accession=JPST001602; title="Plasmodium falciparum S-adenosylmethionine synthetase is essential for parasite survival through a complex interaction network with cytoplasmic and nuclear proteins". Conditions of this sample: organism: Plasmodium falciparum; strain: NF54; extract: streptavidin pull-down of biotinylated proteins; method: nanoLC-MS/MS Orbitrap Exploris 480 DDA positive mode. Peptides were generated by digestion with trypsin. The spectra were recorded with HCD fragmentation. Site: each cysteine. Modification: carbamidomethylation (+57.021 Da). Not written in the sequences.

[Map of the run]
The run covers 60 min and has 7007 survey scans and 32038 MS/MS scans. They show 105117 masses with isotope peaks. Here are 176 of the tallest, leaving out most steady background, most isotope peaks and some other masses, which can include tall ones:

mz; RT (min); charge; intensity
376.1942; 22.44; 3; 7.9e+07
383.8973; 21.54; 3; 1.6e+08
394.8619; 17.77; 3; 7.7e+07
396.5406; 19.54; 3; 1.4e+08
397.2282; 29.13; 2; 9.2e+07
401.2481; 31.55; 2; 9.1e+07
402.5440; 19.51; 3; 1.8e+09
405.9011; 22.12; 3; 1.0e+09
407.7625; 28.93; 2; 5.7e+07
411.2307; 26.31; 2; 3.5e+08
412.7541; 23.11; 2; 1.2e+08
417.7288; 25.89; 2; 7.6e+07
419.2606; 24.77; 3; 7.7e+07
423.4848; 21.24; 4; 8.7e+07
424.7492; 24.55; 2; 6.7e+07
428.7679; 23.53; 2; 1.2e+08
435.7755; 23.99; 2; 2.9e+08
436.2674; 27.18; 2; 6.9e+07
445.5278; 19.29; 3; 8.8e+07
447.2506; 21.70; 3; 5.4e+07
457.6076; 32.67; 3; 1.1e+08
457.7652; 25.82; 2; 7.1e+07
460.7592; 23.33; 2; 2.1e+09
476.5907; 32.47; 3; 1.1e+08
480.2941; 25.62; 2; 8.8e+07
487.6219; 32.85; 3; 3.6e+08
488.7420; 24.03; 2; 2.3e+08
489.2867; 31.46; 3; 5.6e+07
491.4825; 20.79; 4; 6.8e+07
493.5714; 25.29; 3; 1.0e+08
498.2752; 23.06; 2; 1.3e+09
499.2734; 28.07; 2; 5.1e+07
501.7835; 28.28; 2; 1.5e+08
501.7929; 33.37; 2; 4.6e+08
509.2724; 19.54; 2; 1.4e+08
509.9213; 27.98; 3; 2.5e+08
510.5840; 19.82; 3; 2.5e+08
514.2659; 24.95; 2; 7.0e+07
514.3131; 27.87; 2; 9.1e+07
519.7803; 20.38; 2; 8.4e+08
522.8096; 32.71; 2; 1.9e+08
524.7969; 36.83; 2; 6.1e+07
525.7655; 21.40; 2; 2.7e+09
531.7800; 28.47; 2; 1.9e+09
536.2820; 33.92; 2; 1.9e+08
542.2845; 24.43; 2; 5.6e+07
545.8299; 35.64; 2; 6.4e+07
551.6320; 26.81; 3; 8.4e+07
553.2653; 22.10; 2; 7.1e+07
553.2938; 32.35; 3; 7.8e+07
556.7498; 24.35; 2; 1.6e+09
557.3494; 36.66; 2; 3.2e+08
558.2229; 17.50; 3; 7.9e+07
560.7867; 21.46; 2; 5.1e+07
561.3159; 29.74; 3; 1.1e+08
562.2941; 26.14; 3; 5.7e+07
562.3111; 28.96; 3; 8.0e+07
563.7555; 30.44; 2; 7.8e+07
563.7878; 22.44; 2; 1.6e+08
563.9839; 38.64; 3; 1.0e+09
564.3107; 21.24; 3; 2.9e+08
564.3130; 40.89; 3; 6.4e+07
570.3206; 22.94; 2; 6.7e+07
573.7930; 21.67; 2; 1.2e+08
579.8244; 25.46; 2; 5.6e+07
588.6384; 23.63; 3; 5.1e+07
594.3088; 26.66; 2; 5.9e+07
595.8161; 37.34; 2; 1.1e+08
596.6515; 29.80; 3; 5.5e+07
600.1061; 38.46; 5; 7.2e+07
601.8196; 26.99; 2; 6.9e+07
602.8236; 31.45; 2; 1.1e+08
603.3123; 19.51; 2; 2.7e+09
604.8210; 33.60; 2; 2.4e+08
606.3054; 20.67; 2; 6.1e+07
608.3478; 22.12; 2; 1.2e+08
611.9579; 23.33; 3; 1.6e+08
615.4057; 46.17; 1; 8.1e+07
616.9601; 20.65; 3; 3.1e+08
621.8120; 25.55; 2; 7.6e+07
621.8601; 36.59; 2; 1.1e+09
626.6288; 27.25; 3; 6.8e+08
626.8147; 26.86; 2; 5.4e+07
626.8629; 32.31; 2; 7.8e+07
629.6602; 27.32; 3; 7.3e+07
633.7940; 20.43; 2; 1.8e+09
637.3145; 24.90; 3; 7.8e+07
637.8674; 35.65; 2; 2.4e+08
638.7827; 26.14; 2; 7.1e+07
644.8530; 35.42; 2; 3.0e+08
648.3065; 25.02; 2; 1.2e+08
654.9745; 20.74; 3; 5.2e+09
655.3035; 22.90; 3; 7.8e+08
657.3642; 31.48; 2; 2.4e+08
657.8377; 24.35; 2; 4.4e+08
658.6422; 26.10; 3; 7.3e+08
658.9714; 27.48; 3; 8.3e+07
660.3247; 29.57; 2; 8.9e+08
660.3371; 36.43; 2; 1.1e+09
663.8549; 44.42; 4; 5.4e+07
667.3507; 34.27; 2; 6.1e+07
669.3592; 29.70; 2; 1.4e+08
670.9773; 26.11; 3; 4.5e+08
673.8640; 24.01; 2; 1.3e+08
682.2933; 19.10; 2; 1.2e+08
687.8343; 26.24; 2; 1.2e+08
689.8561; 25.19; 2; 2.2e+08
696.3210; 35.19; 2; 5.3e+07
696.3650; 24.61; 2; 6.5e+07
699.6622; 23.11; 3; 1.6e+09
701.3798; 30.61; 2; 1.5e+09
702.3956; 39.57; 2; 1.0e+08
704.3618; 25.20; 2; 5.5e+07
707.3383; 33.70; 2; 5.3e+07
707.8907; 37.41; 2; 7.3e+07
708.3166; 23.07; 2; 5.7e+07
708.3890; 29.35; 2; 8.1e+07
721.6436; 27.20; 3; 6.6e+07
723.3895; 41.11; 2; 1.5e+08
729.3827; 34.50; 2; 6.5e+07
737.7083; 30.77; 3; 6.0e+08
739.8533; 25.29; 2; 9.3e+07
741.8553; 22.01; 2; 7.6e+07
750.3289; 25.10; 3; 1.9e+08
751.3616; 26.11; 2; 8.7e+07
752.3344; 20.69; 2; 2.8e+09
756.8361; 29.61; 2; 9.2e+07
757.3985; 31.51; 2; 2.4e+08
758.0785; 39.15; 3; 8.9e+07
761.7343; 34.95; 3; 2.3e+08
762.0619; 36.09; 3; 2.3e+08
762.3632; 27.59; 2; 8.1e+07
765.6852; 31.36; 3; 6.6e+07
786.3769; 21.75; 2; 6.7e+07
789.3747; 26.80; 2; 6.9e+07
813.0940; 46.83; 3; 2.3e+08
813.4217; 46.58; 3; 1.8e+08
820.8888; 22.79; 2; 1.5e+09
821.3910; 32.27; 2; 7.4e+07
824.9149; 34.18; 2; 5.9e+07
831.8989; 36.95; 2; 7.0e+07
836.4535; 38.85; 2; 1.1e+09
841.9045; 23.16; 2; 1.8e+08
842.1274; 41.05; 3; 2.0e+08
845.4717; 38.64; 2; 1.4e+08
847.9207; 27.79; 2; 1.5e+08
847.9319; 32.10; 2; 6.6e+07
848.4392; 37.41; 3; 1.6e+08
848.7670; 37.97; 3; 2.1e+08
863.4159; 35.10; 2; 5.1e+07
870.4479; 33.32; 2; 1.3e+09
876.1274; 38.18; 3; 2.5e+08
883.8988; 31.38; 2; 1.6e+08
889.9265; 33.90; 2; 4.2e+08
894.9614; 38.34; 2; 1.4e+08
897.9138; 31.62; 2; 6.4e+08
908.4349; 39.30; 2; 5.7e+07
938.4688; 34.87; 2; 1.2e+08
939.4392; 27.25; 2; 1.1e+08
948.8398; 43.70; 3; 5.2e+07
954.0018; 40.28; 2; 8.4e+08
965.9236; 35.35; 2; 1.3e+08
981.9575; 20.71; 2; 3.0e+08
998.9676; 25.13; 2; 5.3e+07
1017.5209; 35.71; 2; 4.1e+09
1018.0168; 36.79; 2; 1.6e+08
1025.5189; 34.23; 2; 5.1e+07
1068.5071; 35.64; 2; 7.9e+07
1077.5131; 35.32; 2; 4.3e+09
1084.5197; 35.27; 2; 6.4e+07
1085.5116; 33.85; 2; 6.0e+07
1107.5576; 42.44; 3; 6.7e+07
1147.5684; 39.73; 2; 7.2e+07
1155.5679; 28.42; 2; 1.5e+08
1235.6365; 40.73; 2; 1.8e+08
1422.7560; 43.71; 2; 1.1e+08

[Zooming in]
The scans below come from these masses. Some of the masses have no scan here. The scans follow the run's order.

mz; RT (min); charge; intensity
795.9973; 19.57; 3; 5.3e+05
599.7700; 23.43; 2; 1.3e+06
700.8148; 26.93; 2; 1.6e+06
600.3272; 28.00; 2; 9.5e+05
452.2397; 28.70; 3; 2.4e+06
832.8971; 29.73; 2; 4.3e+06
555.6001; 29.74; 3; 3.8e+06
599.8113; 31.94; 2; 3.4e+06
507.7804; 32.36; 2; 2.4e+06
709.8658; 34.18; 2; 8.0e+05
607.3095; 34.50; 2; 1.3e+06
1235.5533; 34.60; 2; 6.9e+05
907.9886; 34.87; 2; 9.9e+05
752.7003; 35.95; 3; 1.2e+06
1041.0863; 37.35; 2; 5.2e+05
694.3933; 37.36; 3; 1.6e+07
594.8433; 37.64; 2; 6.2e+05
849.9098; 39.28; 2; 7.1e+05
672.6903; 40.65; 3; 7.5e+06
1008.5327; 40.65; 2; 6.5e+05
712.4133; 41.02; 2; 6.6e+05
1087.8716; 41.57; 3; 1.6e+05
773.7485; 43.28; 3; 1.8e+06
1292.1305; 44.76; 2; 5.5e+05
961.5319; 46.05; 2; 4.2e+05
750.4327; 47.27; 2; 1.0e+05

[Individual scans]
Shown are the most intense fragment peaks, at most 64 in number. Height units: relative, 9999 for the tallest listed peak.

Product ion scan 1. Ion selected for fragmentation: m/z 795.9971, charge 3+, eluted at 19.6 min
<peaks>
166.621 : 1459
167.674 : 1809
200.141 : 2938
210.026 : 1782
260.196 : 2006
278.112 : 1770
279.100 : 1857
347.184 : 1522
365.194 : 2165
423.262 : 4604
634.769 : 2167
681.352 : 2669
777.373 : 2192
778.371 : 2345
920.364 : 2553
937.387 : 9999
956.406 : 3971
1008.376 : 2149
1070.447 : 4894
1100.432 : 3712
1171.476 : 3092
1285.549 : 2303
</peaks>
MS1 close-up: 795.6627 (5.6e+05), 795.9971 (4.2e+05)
Interpreted peaks: y2 at 260.196, y3 at 423.262, y5 at 681.352, y7 at 956.406, y8 at 1070.447, y9 at 1171.476, y10 at 1285.549, b3 at 365.194, b8 at 937.387, b9 at 1100.432, y6-H2O at 778.371, y10-NH3++ at 634.769, b3-H2O at 347.184, b8-NH3 at 920.364, a2 at 200.141, int YN at 278.112, int DY at 279.100
Ranked matches:
1. NIHNNNDDYNTNCDEEYIK via the M+1 peak | near certain, 98%

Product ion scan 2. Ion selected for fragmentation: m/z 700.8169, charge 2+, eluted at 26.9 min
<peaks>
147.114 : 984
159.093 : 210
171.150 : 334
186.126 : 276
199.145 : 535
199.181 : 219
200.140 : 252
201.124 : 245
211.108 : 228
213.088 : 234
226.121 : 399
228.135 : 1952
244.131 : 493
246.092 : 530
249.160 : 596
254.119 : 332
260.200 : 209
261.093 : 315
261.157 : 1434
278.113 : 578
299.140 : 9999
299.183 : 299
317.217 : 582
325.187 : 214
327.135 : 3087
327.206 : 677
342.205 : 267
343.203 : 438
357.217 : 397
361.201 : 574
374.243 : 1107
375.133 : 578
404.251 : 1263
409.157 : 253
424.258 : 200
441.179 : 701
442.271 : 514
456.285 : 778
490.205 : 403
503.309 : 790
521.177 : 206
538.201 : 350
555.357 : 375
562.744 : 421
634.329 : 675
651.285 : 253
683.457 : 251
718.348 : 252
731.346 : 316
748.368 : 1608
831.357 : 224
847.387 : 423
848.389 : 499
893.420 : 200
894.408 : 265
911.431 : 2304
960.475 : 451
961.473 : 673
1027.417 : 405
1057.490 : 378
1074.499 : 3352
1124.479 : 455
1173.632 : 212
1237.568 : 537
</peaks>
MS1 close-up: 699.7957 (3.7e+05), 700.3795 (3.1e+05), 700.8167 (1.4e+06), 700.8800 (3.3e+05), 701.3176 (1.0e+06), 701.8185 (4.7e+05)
Interpreted peaks: y1 at 147.114, y2 at 261.157, y3 at 374.243, y5 at 634.329, y6 at 748.368, y7 at 911.431, y8 at 1074.499, y9 at 1237.568, b2 at 327.135, b3 at 490.205, y2-NH3 at 244.131, y3-NH3 at 357.217, y6-NH3 at 731.346, y7-H2O at 893.420, y7-NH3 at 894.408, y8-NH3 at 1057.490, a2 at 299.140, int LN-CO at 200.140, int LN at 228.135, int NM at 246.092, int ME at 261.093, int YN at 278.113, int NME at 375.133, int YNM at 409.157, int YYN at 441.179, int YNME at 538.201
Ranked matches:
1. YYYYNMELNK | near certain, 99%

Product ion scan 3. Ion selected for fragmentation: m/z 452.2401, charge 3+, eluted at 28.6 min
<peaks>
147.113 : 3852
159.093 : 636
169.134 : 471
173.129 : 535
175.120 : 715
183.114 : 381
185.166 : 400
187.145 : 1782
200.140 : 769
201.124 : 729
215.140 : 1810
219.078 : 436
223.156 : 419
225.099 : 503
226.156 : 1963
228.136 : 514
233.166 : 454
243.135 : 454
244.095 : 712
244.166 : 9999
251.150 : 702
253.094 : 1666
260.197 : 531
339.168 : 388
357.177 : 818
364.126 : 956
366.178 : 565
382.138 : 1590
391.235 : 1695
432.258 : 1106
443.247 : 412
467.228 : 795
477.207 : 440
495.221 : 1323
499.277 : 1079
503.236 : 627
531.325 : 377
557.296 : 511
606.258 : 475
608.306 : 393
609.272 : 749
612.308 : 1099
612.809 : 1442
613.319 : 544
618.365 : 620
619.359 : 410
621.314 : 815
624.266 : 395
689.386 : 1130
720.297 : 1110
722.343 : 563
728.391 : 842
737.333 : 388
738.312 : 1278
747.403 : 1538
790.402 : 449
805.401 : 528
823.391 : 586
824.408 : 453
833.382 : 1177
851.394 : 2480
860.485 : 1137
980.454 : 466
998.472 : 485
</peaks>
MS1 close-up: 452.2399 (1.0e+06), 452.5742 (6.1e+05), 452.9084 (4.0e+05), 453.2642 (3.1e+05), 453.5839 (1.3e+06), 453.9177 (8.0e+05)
Interpreted peaks: y1 at 147.113, y2 at 244.166, y3 at 391.235, y5 at 618.365, y6 at 747.403, y7 at 860.485, y8++ at 499.277, y10++ at 621.314, b2 at 243.135, b4 at 495.221, b5 at 608.306, b7 at 851.394, y2-H2O at 226.156, y10-H2O++ at 612.308, b4-H2O at 477.207, b7-H2O at 833.382, a2 at 215.140, a4 at 467.228, int NI-CO at 200.140, int HI-CO at 223.156, int DH-CO at 225.099, int NI at 228.136, int EN at 244.095, int HI at 251.150, int DH at 253.094, int IEN-H2O at 339.168, int IEN at 357.177, int EDH-H2O at 364.126, int DHI at 366.178, int EDH at 382.138, y10-H2O++ isotope at 612.809
Ranked matches:
1. LEDHIENIFPK | near certain, 99%

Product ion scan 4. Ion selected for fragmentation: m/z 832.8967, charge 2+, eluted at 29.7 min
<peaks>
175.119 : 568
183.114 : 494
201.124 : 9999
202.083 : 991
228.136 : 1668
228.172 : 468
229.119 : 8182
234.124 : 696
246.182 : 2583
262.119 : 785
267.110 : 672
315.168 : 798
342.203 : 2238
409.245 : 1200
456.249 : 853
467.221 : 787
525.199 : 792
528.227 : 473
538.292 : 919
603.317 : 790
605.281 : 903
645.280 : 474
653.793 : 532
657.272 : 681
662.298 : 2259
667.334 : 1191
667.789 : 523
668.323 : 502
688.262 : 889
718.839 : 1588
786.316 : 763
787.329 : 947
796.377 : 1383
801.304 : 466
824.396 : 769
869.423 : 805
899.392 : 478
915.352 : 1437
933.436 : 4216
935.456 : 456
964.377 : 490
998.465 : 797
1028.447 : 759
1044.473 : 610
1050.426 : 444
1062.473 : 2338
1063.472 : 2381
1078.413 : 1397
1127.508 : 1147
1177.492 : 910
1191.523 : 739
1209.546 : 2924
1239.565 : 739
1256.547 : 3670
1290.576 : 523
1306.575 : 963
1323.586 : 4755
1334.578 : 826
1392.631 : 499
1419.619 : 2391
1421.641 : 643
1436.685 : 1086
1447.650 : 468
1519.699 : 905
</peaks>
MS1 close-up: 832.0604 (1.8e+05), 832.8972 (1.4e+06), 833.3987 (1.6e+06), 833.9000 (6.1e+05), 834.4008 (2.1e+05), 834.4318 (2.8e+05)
Interpreted peaks: y2 at 246.182, y3 at 409.245, y4 at 538.292, y5 at 667.334, y6 at 796.377, y7 at 933.436, y7++ at 467.221, y8 at 1062.473, y9 at 1209.546, y9++ at 605.281, y10 at 1323.586, y10++ at 662.298, y11 at 1436.685, y11++ at 718.839, b2 at 229.119, b3 at 342.203, b4 at 456.249, b5 at 603.317, b7 at 869.423, b8 at 998.465, b9 at 1127.508, b10 at 1256.547, b11 at 1419.619, y2-H2O at 228.172, y8-H2O at 1044.473, y9-H2O at 1191.523, y10-NH3 at 1306.575, y10-NH3++ at 653.793, a2 at 201.124, precursor-NH3++ at 824.396, int IN at 228.136, int NF-CO at 234.124, int NF at 262.119, int EH at 267.110, int EHEE at 525.199, int NFEH at 528.227, y8 isotope at 1063.472
Ranked matches:
1. DLINFEHEEEYVK | near certain, 99%

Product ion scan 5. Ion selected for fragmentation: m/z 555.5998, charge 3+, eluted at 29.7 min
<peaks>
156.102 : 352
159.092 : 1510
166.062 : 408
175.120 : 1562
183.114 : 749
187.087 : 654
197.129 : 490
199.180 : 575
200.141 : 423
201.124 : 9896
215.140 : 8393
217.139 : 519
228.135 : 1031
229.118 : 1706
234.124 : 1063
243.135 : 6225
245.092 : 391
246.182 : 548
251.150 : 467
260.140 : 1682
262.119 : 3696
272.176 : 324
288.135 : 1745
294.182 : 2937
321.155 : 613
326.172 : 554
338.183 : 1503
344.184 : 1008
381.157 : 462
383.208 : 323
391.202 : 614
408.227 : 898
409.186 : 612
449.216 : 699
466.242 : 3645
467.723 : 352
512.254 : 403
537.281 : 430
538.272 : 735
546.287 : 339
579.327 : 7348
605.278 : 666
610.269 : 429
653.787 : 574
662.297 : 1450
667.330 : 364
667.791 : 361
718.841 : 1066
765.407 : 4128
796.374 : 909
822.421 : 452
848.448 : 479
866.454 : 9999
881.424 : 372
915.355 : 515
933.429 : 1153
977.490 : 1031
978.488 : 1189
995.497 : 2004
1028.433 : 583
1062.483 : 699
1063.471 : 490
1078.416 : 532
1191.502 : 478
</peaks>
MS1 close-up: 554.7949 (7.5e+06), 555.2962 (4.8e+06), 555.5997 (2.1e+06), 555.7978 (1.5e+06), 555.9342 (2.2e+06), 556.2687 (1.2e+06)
Same neutral mass as scan 4, at another charge and at about the same time. The peaks in common include scan 4's y2, y5, y6, y7, y8, y9++, y10++ and y11++.
Interpreted peaks: y2 at 246.182, y5 at 667.330, y6 at 796.374, y7 at 933.429, y8 at 1062.483, y9++ at 605.278, y10++ at 662.297, y11++ at 718.841, b2 at 229.118, y10-NH3++ at 653.787, a2 at 201.124
Ranked matches:
1. DLINFEHEEEYVK | near certain, 99%
Further peaks fit a co-eluting peptide: LETWLQYR (2+), giving y1 at 175.120, b2 at 243.135, y2 at 338.183, b3 at 344.184, y3 at 466.242, y4 at 579.327, y5 at 765.407, y6 at 866.454, y7 at 995.497

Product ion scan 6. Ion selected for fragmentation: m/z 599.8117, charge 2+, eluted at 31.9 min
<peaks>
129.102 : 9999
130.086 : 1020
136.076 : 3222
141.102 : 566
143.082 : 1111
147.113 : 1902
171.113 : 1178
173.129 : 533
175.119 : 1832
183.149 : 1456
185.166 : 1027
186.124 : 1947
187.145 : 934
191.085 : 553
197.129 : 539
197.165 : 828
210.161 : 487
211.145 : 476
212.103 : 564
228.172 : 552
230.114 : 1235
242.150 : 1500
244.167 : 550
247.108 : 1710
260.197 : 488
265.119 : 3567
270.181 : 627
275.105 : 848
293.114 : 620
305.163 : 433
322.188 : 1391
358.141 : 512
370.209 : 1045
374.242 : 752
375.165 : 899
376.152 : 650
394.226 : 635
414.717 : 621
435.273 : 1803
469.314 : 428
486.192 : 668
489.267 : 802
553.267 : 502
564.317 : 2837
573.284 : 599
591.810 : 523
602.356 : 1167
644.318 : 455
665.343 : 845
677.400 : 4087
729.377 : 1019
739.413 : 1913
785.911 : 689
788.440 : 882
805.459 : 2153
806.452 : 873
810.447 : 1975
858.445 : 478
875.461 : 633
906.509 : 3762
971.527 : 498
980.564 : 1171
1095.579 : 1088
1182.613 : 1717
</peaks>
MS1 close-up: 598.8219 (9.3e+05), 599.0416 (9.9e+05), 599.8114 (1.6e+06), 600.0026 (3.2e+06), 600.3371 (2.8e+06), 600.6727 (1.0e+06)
Interpreted peaks: y1 at 175.119, y2 at 322.188, y3 at 435.273, y4 at 564.317, y5 at 677.400, y6 at 805.459, y7 at 906.509, b2 at 293.114, y2-NH3 at 305.163, y6-NH3 at 788.440, y6-H2O++ at 394.226, b2-H2O at 275.105, b3-H2O at 376.152, a2 at 265.119, imm. Y at 136.076
Ranked matches:
1. EYTQLEIFR | near certain, 99%

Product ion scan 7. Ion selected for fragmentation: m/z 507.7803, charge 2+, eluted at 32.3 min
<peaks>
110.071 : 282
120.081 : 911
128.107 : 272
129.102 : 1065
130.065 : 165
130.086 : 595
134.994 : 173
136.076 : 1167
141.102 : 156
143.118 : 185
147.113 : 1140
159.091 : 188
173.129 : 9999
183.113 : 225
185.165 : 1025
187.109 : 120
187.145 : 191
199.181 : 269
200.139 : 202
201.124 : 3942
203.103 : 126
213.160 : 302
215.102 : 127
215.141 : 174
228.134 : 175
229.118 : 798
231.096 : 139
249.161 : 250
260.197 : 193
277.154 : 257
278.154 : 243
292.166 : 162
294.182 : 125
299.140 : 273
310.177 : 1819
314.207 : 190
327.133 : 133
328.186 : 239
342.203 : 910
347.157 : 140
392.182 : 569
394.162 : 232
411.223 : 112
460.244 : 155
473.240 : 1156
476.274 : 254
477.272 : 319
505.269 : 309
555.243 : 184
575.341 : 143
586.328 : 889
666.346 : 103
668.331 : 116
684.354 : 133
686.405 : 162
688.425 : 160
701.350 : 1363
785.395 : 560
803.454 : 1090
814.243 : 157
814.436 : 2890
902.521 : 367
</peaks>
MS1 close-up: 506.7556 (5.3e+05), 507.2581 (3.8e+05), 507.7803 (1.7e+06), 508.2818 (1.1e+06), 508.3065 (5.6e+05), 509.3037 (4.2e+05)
Interpreted peaks: y1 at 147.113, y2 at 310.177, y3 at 473.240, y4 at 586.328, y5 at 701.350, y6 at 814.436, b2 at 201.124, b3 at 314.207, y1-H2O at 129.102, y1-NH3 at 130.086, y2-H2O at 292.166, b2-H2O at 183.113, b4-H2O at 411.223, a2 at 173.129, int LD at 229.118, int IY-CO at 249.161, int IY at 277.154, int YY-CO at 299.140, int YY at 327.133, int LLD at 342.203, int DIY at 392.182, int LDIY at 505.269, int DIYY at 555.243, imm. Y at 136.076
Ranked matches:
1. SLLDIYYK | near certain, 99%

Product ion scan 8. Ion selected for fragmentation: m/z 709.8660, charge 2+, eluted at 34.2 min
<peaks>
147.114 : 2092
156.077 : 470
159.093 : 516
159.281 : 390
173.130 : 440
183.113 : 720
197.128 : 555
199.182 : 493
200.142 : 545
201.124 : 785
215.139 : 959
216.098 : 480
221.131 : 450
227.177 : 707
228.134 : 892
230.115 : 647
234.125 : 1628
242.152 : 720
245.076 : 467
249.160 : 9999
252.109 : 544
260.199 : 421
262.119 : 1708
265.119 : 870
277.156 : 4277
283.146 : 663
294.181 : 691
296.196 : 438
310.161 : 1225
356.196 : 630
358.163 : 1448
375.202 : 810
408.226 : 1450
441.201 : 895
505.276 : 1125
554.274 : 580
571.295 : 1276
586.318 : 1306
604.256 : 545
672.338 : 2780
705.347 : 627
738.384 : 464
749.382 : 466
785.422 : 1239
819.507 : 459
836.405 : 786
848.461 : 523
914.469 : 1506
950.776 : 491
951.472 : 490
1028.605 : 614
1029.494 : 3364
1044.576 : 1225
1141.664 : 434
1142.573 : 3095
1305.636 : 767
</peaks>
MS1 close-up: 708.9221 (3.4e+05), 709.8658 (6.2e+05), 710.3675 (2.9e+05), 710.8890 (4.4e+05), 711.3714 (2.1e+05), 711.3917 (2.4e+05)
Interpreted peaks: y1 at 147.114, y2 at 294.181, y3 at 408.226, y4 at 571.295, y5 at 672.338, y6 at 785.422, y7 at 914.469, y8 at 1029.494, y9 at 1142.573, y10 at 1305.636, b2 at 277.156, a2 at 249.160, int IT-H2O at 197.128, int IT at 215.139, int NF-CO at 234.125, int DE at 245.076, int NF at 262.119, int TY at 265.119, int IDE at 358.163
Ranked matches:
1. IYIDEITYNFK | near certain, 99%

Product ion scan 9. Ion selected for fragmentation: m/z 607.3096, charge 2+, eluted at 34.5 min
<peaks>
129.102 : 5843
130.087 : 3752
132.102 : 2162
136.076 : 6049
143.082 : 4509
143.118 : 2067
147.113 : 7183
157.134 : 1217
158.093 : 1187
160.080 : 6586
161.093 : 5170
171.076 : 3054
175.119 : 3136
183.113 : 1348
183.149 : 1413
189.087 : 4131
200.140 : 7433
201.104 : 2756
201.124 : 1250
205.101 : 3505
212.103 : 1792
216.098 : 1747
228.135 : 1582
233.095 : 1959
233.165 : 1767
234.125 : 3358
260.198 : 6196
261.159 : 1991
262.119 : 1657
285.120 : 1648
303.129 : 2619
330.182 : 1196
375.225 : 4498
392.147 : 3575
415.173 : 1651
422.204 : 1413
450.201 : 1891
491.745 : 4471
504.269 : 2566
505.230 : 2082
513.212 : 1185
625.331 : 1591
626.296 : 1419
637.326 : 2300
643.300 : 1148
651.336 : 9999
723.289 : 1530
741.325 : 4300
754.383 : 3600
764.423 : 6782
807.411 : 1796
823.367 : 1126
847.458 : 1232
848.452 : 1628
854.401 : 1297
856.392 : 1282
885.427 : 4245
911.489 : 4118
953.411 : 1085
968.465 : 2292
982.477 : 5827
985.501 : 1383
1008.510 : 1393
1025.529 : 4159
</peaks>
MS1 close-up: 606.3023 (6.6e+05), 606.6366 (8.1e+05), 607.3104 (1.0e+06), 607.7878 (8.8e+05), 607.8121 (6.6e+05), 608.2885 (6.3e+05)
Interpreted peaks: y1 at 147.113, y2 at 260.198, y3 at 375.225, y4 at 504.269, y5 at 651.336, y6 at 764.423, y7 at 911.489, y8 at 1025.529, b2 at 189.087, b3 at 303.129, b4 at 450.201, y1-H2O at 129.102, y1-NH3 at 130.087, y8-NH3 at 1008.510, b2-H2O at 171.076, b3-H2O at 285.120, a2 at 161.093, a4 at 422.204, int FED at 392.147, int IFED at 505.230
Ranked matches:
1. STNFIFEDLK | near certain, 99%

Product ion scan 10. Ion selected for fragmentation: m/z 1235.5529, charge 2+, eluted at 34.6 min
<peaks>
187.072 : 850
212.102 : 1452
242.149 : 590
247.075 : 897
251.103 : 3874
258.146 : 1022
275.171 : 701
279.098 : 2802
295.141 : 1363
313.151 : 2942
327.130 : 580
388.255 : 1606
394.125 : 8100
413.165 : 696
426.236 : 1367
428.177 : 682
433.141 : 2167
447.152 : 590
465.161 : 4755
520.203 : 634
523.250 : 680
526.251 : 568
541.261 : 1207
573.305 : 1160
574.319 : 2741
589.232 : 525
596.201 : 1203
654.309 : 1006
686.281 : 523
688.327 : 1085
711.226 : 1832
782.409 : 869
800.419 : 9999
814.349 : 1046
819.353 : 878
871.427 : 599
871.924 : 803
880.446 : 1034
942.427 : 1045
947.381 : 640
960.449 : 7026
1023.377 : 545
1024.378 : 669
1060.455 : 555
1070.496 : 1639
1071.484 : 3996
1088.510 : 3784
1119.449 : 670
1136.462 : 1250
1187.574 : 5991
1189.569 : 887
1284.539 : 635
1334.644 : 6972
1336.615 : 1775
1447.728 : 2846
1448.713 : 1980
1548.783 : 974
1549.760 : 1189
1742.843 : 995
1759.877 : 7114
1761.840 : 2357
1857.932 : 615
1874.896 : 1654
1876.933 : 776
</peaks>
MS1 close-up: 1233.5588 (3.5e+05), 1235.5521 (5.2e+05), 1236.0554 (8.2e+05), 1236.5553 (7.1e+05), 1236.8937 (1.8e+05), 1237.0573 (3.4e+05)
Interpreted peaks: y2 at 275.171, y3 at 388.255, y5 at 574.319, y7 at 800.419, y8 at 960.449, y9 at 1088.510, y10 at 1187.574, y11 at 1334.644, y12 at 1447.728, y13 at 1548.783, y15 at 1759.877, y15++ at 880.446, y16 at 1874.896, b2 at 279.098, b3 at 394.125, b4 at 465.161, b5 at 596.201, b6 at 711.226, b9 at 1023.377, b10 at 1136.462, y2-NH3 at 258.146, y7-H2O at 782.409, y8-H2O at 942.427, y9-H2O at 1070.496, y9-NH3 at 1071.484, y15-NH3 at 1742.843, y15-H2O++ at 871.427, y15-NH3++ at 871.924, b4-H2O at 447.152, a2 at 251.103, int DA at 187.072, int PN at 212.102, int LQ at 242.149, int MD at 247.075, int PNT-H2O at 295.141, int PNT at 313.151, int DPN at 327.130, int PEGE at 413.165, int PNTL at 426.236, int DPNT at 428.177, int DAMD at 433.141, int PEGEL at 526.251, int PNTLF at 573.305, int PEGELQ at 654.309, b9 isotope at 1024.378
Ranked matches:
1. DYDAMDPNTLFVQCPEGELQK | near certain, 99%

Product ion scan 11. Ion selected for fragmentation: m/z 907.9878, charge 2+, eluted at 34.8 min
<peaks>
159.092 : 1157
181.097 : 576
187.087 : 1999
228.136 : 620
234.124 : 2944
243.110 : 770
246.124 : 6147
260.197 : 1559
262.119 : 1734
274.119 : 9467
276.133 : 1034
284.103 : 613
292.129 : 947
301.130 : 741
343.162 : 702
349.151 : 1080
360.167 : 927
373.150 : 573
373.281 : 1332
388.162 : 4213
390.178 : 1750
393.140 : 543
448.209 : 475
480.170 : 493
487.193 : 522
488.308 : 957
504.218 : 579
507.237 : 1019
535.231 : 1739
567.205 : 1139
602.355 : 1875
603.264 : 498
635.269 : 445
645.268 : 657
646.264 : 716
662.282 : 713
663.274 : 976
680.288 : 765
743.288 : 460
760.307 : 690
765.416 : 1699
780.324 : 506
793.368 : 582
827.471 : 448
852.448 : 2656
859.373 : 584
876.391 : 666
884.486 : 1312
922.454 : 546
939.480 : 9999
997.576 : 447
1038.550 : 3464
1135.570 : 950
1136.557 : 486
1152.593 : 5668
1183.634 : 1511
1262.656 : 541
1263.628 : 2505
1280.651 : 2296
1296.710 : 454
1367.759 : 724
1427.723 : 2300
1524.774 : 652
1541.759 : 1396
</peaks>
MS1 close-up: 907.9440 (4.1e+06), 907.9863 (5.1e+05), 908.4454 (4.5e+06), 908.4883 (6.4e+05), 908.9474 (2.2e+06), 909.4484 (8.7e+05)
Interpreted peaks: y7 at 827.471, y8 at 884.486, y9 at 997.576, y11 at 1183.634, y12 at 1296.710, y13 at 1367.759, b2 at 292.129, b3 at 349.151, b2-H2O at 274.119
Ranked matches:
1. YQGVAIGEIGPLNINEK | near certain, 99%

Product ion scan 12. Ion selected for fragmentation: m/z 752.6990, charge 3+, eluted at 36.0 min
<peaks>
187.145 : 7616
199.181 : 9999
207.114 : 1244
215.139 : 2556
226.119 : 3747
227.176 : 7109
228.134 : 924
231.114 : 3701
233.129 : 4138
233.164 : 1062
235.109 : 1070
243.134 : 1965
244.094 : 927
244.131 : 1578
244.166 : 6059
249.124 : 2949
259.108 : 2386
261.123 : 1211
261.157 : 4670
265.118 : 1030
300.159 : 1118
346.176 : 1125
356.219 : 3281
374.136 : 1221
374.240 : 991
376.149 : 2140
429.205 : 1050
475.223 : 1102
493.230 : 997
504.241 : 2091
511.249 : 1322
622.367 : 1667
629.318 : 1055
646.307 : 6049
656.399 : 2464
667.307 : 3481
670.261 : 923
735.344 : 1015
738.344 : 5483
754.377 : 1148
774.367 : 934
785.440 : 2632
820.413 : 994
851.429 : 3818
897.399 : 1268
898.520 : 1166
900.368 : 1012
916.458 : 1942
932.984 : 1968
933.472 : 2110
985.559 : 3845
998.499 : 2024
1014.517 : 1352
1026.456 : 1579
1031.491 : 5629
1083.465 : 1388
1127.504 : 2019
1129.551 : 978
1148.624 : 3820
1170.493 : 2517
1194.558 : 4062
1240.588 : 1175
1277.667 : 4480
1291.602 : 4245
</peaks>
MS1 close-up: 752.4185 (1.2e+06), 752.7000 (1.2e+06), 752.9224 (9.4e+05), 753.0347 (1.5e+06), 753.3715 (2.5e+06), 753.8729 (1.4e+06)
Interpreted peaks: y2 at 261.157, y4 at 504.241, y5 at 667.307, y6 at 738.344, y7 at 851.429, y8 at 998.499, y16++ at 932.984, y2-NH3 at 244.131, b2-H2O at 259.108, b3-H2O at 374.136, b10-H2O at 1127.504, b11-H2O at 1240.588, a2 at 249.124, int PQGLD at 511.249
Ranked matches:
1. EFDPQGLDKDLFLAYNENK | very likely, 90%
Further peaks fit a co-eluting peptide: ILEYSIEGIEIPK (2+), giving b2 at 227.176, y2 at 244.166, b3 at 356.219, y6 at 656.399, y7 at 785.440, y9 at 985.559, y10 at 1148.624, y11 at 1277.667

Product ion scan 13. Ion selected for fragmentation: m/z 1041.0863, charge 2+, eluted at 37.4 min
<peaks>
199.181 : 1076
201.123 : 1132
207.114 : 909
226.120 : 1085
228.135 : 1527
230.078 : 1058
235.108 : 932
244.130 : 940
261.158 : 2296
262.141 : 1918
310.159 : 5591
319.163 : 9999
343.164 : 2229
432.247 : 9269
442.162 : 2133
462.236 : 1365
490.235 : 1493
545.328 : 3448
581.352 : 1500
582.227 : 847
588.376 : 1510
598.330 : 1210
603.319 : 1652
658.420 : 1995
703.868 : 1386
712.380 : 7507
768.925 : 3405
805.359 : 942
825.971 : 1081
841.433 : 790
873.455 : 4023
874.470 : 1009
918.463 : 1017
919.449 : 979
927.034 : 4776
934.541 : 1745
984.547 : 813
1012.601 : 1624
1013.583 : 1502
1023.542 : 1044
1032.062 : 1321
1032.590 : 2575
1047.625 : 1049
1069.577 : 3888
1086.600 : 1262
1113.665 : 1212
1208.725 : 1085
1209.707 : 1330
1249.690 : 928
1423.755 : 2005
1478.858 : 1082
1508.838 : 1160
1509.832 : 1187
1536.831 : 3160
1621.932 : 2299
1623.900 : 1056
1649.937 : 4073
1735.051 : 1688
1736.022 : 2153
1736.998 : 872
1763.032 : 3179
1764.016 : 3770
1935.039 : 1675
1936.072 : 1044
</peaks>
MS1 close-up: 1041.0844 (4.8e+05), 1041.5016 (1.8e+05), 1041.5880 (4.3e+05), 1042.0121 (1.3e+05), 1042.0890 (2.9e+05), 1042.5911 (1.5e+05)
Interpreted peaks: y2 at 262.141, y3 at 319.163, y4 at 432.247, y5 at 545.328, y6 at 658.420, y7 at 1012.601, y9 at 1208.725, y11 at 1478.858, y14++ at 927.034, y15++ at 984.547, b3 at 343.164, b4 at 490.235, b5 at 603.319, b7 at 873.455, b9 at 1069.577, b10 at 1423.755, b10++ at 712.380, b11 at 1536.831, b11++ at 768.925, b12 at 1649.937, b13 at 1763.032, b15 at 1935.039, y2-H2O at 244.130, b10-NH3++ at 703.868, a2 at 201.123, a4 at 462.236, a12 at 1621.932, precursor-H2O++ at 1032.062, precursor-NH3++ at 1032.590, int IN at 228.135, int DN at 230.078, int K(bio)LI at 581.352
Ranked matches:
1. LDNFINRPVK(bio)LIIGDK | very likely, 90%

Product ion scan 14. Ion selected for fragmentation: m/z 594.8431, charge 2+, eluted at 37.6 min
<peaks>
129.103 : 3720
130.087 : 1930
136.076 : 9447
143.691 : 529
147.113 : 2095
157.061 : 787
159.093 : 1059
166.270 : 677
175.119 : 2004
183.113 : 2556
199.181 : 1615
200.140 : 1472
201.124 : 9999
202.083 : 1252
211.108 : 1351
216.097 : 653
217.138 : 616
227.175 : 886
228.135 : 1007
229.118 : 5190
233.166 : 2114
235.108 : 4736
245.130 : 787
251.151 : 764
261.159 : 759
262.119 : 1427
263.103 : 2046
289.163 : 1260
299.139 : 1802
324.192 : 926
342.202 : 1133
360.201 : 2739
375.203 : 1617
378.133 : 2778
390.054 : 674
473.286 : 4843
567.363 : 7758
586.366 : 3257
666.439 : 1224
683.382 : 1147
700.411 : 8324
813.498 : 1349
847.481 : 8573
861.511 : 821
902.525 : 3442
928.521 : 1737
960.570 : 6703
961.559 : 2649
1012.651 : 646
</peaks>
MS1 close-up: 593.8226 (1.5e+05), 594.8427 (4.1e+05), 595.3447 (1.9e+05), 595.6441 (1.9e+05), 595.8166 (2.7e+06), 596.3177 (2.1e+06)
Interpreted peaks: y1 at 175.119, y2 at 289.163, y3 at 360.201, y4 at 473.286, y5 at 586.366, y6 at 700.411, y7 at 847.481, y8 at 960.570, b2 at 229.118, b3 at 342.202, y6-NH3 at 683.382, b2-H2O at 211.108, b3-H2O at 324.192, a2 at 201.124, int LL-CO at 199.181, int NL-CO at 200.140, int LL at 227.175, int NL at 228.135, int LF-CO at 233.166, int LF at 261.159, int FN at 262.119, int LFN at 375.203
Ranked matches:
1. EVLFNLLANR | near certain, 99%
Further peaks fit a co-eluting peptide: DFDFVPPVVR (2+), giving b2 at 263.103, b3 at 378.133, y5 at 567.363, y7 at 813.498, y8 at 928.521

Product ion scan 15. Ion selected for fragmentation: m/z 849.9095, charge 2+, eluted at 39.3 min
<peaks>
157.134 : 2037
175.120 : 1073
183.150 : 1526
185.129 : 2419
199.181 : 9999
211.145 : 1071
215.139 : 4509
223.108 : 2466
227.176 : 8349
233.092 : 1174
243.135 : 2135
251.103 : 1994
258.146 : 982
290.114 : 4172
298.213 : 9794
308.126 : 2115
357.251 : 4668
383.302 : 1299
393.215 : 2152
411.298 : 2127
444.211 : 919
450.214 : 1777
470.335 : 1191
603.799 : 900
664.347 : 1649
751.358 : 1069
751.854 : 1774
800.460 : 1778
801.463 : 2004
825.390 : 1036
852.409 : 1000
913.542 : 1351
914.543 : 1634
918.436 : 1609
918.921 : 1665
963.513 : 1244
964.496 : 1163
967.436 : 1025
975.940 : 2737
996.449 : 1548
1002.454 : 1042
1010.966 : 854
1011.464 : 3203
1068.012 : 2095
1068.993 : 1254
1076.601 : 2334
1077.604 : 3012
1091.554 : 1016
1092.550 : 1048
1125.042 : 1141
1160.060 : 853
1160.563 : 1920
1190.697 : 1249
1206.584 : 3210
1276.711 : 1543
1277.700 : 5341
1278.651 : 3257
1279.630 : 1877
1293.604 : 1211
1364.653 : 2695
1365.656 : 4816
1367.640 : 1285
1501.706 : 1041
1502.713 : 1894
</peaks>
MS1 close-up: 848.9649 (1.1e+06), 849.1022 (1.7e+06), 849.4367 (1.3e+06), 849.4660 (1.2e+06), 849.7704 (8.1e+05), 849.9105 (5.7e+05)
Interpreted peaks: y7 at 996.449, y9 at 1206.584, y9++ at 603.799, y10 at 1293.604, b2 at 243.135, b8 at 964.496, a2 at 215.139
Ranked matches:
1. EIYSPLFNDFYYK | very likely, 90%
Further peaks fit a co-eluting peptide: YSGISLYISNELPLK (2+), giving b2 at 251.103, b3 at 308.126, y3 at 357.251, y4 at 470.335, y7 at 800.460, y8 at 913.542, y9 at 1076.601

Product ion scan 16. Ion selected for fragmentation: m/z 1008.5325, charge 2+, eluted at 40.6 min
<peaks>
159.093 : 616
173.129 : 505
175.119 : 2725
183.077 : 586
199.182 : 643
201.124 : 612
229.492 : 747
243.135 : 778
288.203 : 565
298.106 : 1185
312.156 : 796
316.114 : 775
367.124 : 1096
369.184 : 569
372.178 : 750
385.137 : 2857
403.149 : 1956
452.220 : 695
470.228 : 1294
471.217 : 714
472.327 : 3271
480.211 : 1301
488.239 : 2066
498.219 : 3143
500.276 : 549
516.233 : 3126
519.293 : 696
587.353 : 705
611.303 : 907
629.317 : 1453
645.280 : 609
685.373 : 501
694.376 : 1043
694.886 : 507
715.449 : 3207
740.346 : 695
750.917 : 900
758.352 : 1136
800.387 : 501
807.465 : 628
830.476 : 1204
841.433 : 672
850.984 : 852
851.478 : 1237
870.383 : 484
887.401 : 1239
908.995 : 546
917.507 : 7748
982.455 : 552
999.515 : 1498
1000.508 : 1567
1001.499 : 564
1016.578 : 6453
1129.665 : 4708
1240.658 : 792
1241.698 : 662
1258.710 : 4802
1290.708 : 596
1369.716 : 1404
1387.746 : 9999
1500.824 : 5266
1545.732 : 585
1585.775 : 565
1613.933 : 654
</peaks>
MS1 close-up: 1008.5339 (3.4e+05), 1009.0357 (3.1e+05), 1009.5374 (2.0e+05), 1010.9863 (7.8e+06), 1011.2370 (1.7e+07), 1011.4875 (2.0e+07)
Interpreted peaks: y1 at 175.119, y2 at 288.203, y4 at 472.327, y5 at 587.353, y6 at 715.449, y7 at 830.476, y8 at 917.507, y9 at 1016.578, y10 at 1129.665, y11 at 1258.710, y12 at 1387.746, y12++ at 694.376, y13 at 1500.824, y13++ at 750.917, y14 at 1613.933, y14++ at 807.465, y15++ at 850.984, b3 at 316.114, b4 at 403.149, b5 at 516.233, b6 at 629.317, b7 at 758.352, b8 at 887.401, y9-NH3++ at 500.276, y12-H2O at 1369.716, y12-H2O++ at 685.373, b2-H2O at 183.077, b3-H2O at 298.106, b4-H2O at 385.137, b5-H2O at 498.219, b6-H2O at 611.303, b7-H2O at 740.346, a5 at 488.239, precursor-H2O++ at 999.515, int SL-CO at 173.129, int SL at 201.124, int IE at 243.135, int IEE at 372.178
Ranked matches:
1. EADSLIEELVSDKDAIIR | near certain, 99%

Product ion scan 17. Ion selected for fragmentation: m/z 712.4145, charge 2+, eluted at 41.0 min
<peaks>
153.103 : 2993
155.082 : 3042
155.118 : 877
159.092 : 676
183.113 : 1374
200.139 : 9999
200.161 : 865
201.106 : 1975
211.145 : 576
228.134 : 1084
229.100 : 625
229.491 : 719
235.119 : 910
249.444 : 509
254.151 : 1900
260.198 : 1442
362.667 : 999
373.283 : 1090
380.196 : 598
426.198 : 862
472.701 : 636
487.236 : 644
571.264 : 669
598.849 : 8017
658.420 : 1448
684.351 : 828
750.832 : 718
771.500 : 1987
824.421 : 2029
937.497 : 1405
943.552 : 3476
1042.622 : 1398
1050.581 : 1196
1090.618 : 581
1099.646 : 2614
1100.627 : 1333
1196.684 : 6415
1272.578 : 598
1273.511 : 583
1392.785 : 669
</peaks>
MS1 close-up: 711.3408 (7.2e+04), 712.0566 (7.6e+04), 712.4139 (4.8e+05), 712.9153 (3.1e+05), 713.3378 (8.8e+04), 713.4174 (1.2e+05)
Interpreted peaks: y2 at 260.198, y3 at 373.283, y6 at 658.420, y7 at 771.500, y9 at 943.552, y10 at 1042.622, y11 at 1099.646, y12 at 1196.684, y12++ at 598.849, b2 at 228.134, a2 at 200.139, int PG at 155.082, int IP at 211.145, int PGV at 254.151, int PGVGD at 426.198
Ranked matches:
1. NIPGVGDLGLDLIK | near certain, 99%

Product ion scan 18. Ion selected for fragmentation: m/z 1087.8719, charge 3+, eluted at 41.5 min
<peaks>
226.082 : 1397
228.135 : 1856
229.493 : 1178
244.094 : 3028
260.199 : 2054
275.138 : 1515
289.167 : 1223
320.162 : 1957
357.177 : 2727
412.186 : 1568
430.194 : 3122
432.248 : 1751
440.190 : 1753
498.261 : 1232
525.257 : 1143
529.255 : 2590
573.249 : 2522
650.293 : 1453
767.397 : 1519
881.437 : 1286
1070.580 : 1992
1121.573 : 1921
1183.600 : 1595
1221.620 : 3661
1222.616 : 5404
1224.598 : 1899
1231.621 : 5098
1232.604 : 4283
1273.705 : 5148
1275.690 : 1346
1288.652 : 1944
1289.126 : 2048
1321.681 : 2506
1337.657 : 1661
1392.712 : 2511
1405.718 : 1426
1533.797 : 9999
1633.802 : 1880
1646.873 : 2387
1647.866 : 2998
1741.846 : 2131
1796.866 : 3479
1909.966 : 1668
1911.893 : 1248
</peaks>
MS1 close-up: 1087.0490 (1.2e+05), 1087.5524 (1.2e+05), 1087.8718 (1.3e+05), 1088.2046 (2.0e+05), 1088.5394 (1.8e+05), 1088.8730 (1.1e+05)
Interpreted peaks: y10 at 1273.705, y13 at 1633.802, y14 at 1796.866, y15 at 1909.966, y20++ at 1231.621, y21++ at 1288.652, b5 at 573.249, y20-H2O++ at 1222.616, int EIN at 357.177, int NPNN at 440.190
Ranked matches:
1. SEINELNPNNNLLYDNMPLNHFEILYK | very likely, 90%
Further peaks fit a co-eluting peptide: TAFISDFAVTADGNAFIGDIK (2+), giving y2 at 260.199, b3 at 320.162, y4 at 432.248, y12 at 1221.620, b17 at 1741.846

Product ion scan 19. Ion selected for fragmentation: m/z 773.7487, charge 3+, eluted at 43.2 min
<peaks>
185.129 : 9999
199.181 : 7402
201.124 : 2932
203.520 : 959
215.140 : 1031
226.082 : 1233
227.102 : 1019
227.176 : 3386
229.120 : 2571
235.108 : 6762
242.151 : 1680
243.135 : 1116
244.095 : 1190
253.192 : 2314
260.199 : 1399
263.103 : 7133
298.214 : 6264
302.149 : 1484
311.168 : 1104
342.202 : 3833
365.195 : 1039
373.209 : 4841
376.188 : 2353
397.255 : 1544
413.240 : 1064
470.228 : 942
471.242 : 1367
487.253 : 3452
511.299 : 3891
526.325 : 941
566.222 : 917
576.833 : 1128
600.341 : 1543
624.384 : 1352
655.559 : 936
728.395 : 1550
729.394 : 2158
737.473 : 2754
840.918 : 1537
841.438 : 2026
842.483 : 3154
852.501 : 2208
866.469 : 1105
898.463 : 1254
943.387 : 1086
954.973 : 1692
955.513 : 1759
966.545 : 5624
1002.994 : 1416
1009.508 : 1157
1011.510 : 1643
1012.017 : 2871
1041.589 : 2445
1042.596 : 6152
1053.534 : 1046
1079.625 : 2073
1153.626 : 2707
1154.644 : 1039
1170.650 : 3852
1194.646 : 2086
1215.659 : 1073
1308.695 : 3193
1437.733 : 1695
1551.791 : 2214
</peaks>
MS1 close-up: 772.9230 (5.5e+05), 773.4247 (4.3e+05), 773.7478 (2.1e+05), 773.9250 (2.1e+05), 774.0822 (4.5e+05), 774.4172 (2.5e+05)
Interpreted peaks: y2 at 260.199, y3 at 397.255, y4 at 511.299, y5 at 624.384, y6 at 737.473, y7 at 852.501, y8 at 966.545, y9 at 1079.625, y10 at 1194.646, y11 at 1308.695, y12 at 1437.733, y13 at 1551.791, y14++ at 840.918, y16++ at 954.973, y17++ at 1011.510, b2 at 185.129, b3 at 298.214, b5 at 526.325, y17-NH3++ at 1002.994, int IID at 342.202, int INH at 365.195, y17++ isotope at 1012.017
Ranked matches:
1. ALIIDLENENDINDLINHLK | near certain, 99%
Further peaks fit a co-eluting peptide: DFIQSLLQINPEK (2+), giving b2 at 263.103, y3 at 373.209, b3 at 376.188, y4 at 487.253, y5 at 600.341, y6 at 728.395

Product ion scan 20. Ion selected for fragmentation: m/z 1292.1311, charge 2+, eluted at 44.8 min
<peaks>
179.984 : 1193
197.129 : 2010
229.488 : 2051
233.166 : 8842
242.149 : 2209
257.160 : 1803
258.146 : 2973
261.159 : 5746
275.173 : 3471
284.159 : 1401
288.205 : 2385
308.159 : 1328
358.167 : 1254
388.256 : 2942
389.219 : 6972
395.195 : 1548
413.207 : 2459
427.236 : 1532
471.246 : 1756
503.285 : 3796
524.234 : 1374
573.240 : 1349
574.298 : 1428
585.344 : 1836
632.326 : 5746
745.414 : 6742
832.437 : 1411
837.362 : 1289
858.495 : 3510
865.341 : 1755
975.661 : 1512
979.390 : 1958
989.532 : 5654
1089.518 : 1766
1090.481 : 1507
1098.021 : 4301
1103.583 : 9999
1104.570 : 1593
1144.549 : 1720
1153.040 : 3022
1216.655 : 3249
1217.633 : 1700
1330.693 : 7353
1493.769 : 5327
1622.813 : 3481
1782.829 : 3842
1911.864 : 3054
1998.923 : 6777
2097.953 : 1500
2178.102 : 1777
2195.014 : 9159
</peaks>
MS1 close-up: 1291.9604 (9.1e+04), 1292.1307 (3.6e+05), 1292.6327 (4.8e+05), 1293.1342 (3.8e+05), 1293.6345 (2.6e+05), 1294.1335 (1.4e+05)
Interpreted peaks: y2 at 275.173, y3 at 388.256, y4 at 503.285, y5 at 632.326, y6 at 745.414, y7 at 858.495, y8 at 989.532, y9 at 1103.583, y10 at 1216.655, y11 at 1330.693, y12 at 1493.769, y13 at 1622.813, y14 at 1782.829, y15 at 1911.864, y16 at 1998.923, y17 at 2097.953, y18 at 2195.014, y18++ at 1098.021, b2 at 261.159, b3 at 389.219, b5 at 585.344, b9 at 1090.481, y2-H2O at 257.160, y2-NH3 at 258.146, y18-NH3++ at 1089.518, y19-H2O++ at 1153.040, a2 at 233.166, int PV at 197.129, int LQ at 242.149, int PVS at 284.159, int LLED at 471.246
Ranked matches:
1. FLQPVSECEYNINMLLEDIQK | near certain, 99%

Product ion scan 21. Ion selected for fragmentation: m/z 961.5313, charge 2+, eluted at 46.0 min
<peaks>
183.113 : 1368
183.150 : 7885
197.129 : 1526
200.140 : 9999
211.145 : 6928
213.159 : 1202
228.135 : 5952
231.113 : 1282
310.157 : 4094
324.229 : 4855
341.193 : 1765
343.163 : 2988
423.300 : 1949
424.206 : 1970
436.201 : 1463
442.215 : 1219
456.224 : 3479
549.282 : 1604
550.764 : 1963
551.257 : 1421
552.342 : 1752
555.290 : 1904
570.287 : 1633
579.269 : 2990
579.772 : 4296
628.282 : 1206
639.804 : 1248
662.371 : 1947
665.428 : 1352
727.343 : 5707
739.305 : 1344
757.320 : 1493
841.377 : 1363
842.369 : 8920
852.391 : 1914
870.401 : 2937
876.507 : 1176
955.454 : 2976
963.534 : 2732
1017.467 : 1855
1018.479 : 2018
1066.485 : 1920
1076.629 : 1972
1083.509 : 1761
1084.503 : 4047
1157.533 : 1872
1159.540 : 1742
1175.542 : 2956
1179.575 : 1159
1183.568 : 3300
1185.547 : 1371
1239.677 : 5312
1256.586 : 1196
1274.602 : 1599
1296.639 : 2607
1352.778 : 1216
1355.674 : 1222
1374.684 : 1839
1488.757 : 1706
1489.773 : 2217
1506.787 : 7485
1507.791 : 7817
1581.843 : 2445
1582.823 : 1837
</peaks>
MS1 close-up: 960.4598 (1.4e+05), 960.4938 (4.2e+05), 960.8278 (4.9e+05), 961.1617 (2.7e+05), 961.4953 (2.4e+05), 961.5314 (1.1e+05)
Interpreted peaks: y4 at 436.201, y5 at 549.282, y6 at 662.371, y8 at 876.507, y9 at 963.534, y10 at 1076.629, y11 at 1239.677, y12 at 1352.778, y14 at 1581.843, b2 at 228.135, b5 at 570.287, a2 at 200.140, int IND at 343.163
Ranked matches:
1. NIINDIYLSTILIDSSK | near certain, 99%

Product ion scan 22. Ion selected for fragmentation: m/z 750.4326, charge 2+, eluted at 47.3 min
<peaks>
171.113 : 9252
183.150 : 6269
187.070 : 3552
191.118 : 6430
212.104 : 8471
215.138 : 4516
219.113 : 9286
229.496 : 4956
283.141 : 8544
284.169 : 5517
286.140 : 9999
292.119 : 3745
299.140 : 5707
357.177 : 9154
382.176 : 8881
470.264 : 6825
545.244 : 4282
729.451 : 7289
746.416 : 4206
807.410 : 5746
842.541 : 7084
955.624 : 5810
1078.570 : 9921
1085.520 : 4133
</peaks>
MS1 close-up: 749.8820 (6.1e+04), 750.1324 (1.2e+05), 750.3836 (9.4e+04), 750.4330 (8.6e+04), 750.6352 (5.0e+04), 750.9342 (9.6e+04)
Interpreted peaks: y6 at 729.451, y7 at 842.541, y8 at 955.624, b2 at 219.113, b3 at 382.176, b4 at 545.244, a2 at 191.118, int LNE at 357.177, int ILNE at 470.264
Ranked matches:
1. AFYYIILNEILK | very likely, 90%

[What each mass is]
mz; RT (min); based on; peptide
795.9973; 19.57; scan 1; NIHNNNDDYNTNCDEEYIK via the M+1 peak
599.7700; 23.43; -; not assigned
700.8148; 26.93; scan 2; YYYYNMELNK
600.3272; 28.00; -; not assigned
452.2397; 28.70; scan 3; LEDHIENIFPK
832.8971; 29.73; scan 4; DLINFEHEEEYVK
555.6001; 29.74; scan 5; DLINFEHEEEYVK
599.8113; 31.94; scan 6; EYTQLEIFR
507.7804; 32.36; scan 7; SLLDIYYK
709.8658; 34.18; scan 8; IYIDEITYNFK
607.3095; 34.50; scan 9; STNFIFEDLK
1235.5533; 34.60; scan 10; DYDAMDPNTLFVQCPEGELQK
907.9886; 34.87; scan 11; YQGVAIGEIGPLNINEK
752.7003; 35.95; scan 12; EFDPQGLDKDLFLAYNENK
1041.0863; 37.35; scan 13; LDNFINRPVK(bio)LIIGDK
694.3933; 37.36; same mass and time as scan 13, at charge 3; LDNFINRPVK(bio)LIIGDK
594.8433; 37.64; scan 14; EVLFNLLANR
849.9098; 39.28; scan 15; EIYSPLFNDFYYK
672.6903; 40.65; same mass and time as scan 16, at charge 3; EADSLIEELVSDKDAIIR
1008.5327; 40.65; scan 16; EADSLIEELVSDKDAIIR
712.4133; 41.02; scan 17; NIPGVGDLGLDLIK
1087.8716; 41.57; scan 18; SEINELNPNNNLLYDNMPLNHFEILYK
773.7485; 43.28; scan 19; ALIIDLENENDINDLINHLK
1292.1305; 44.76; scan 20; FLQPVSECEYNINMLLEDIQK
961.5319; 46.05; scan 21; NIINDIYLSTILIDSSK
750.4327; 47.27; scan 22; AFYYIILNEILK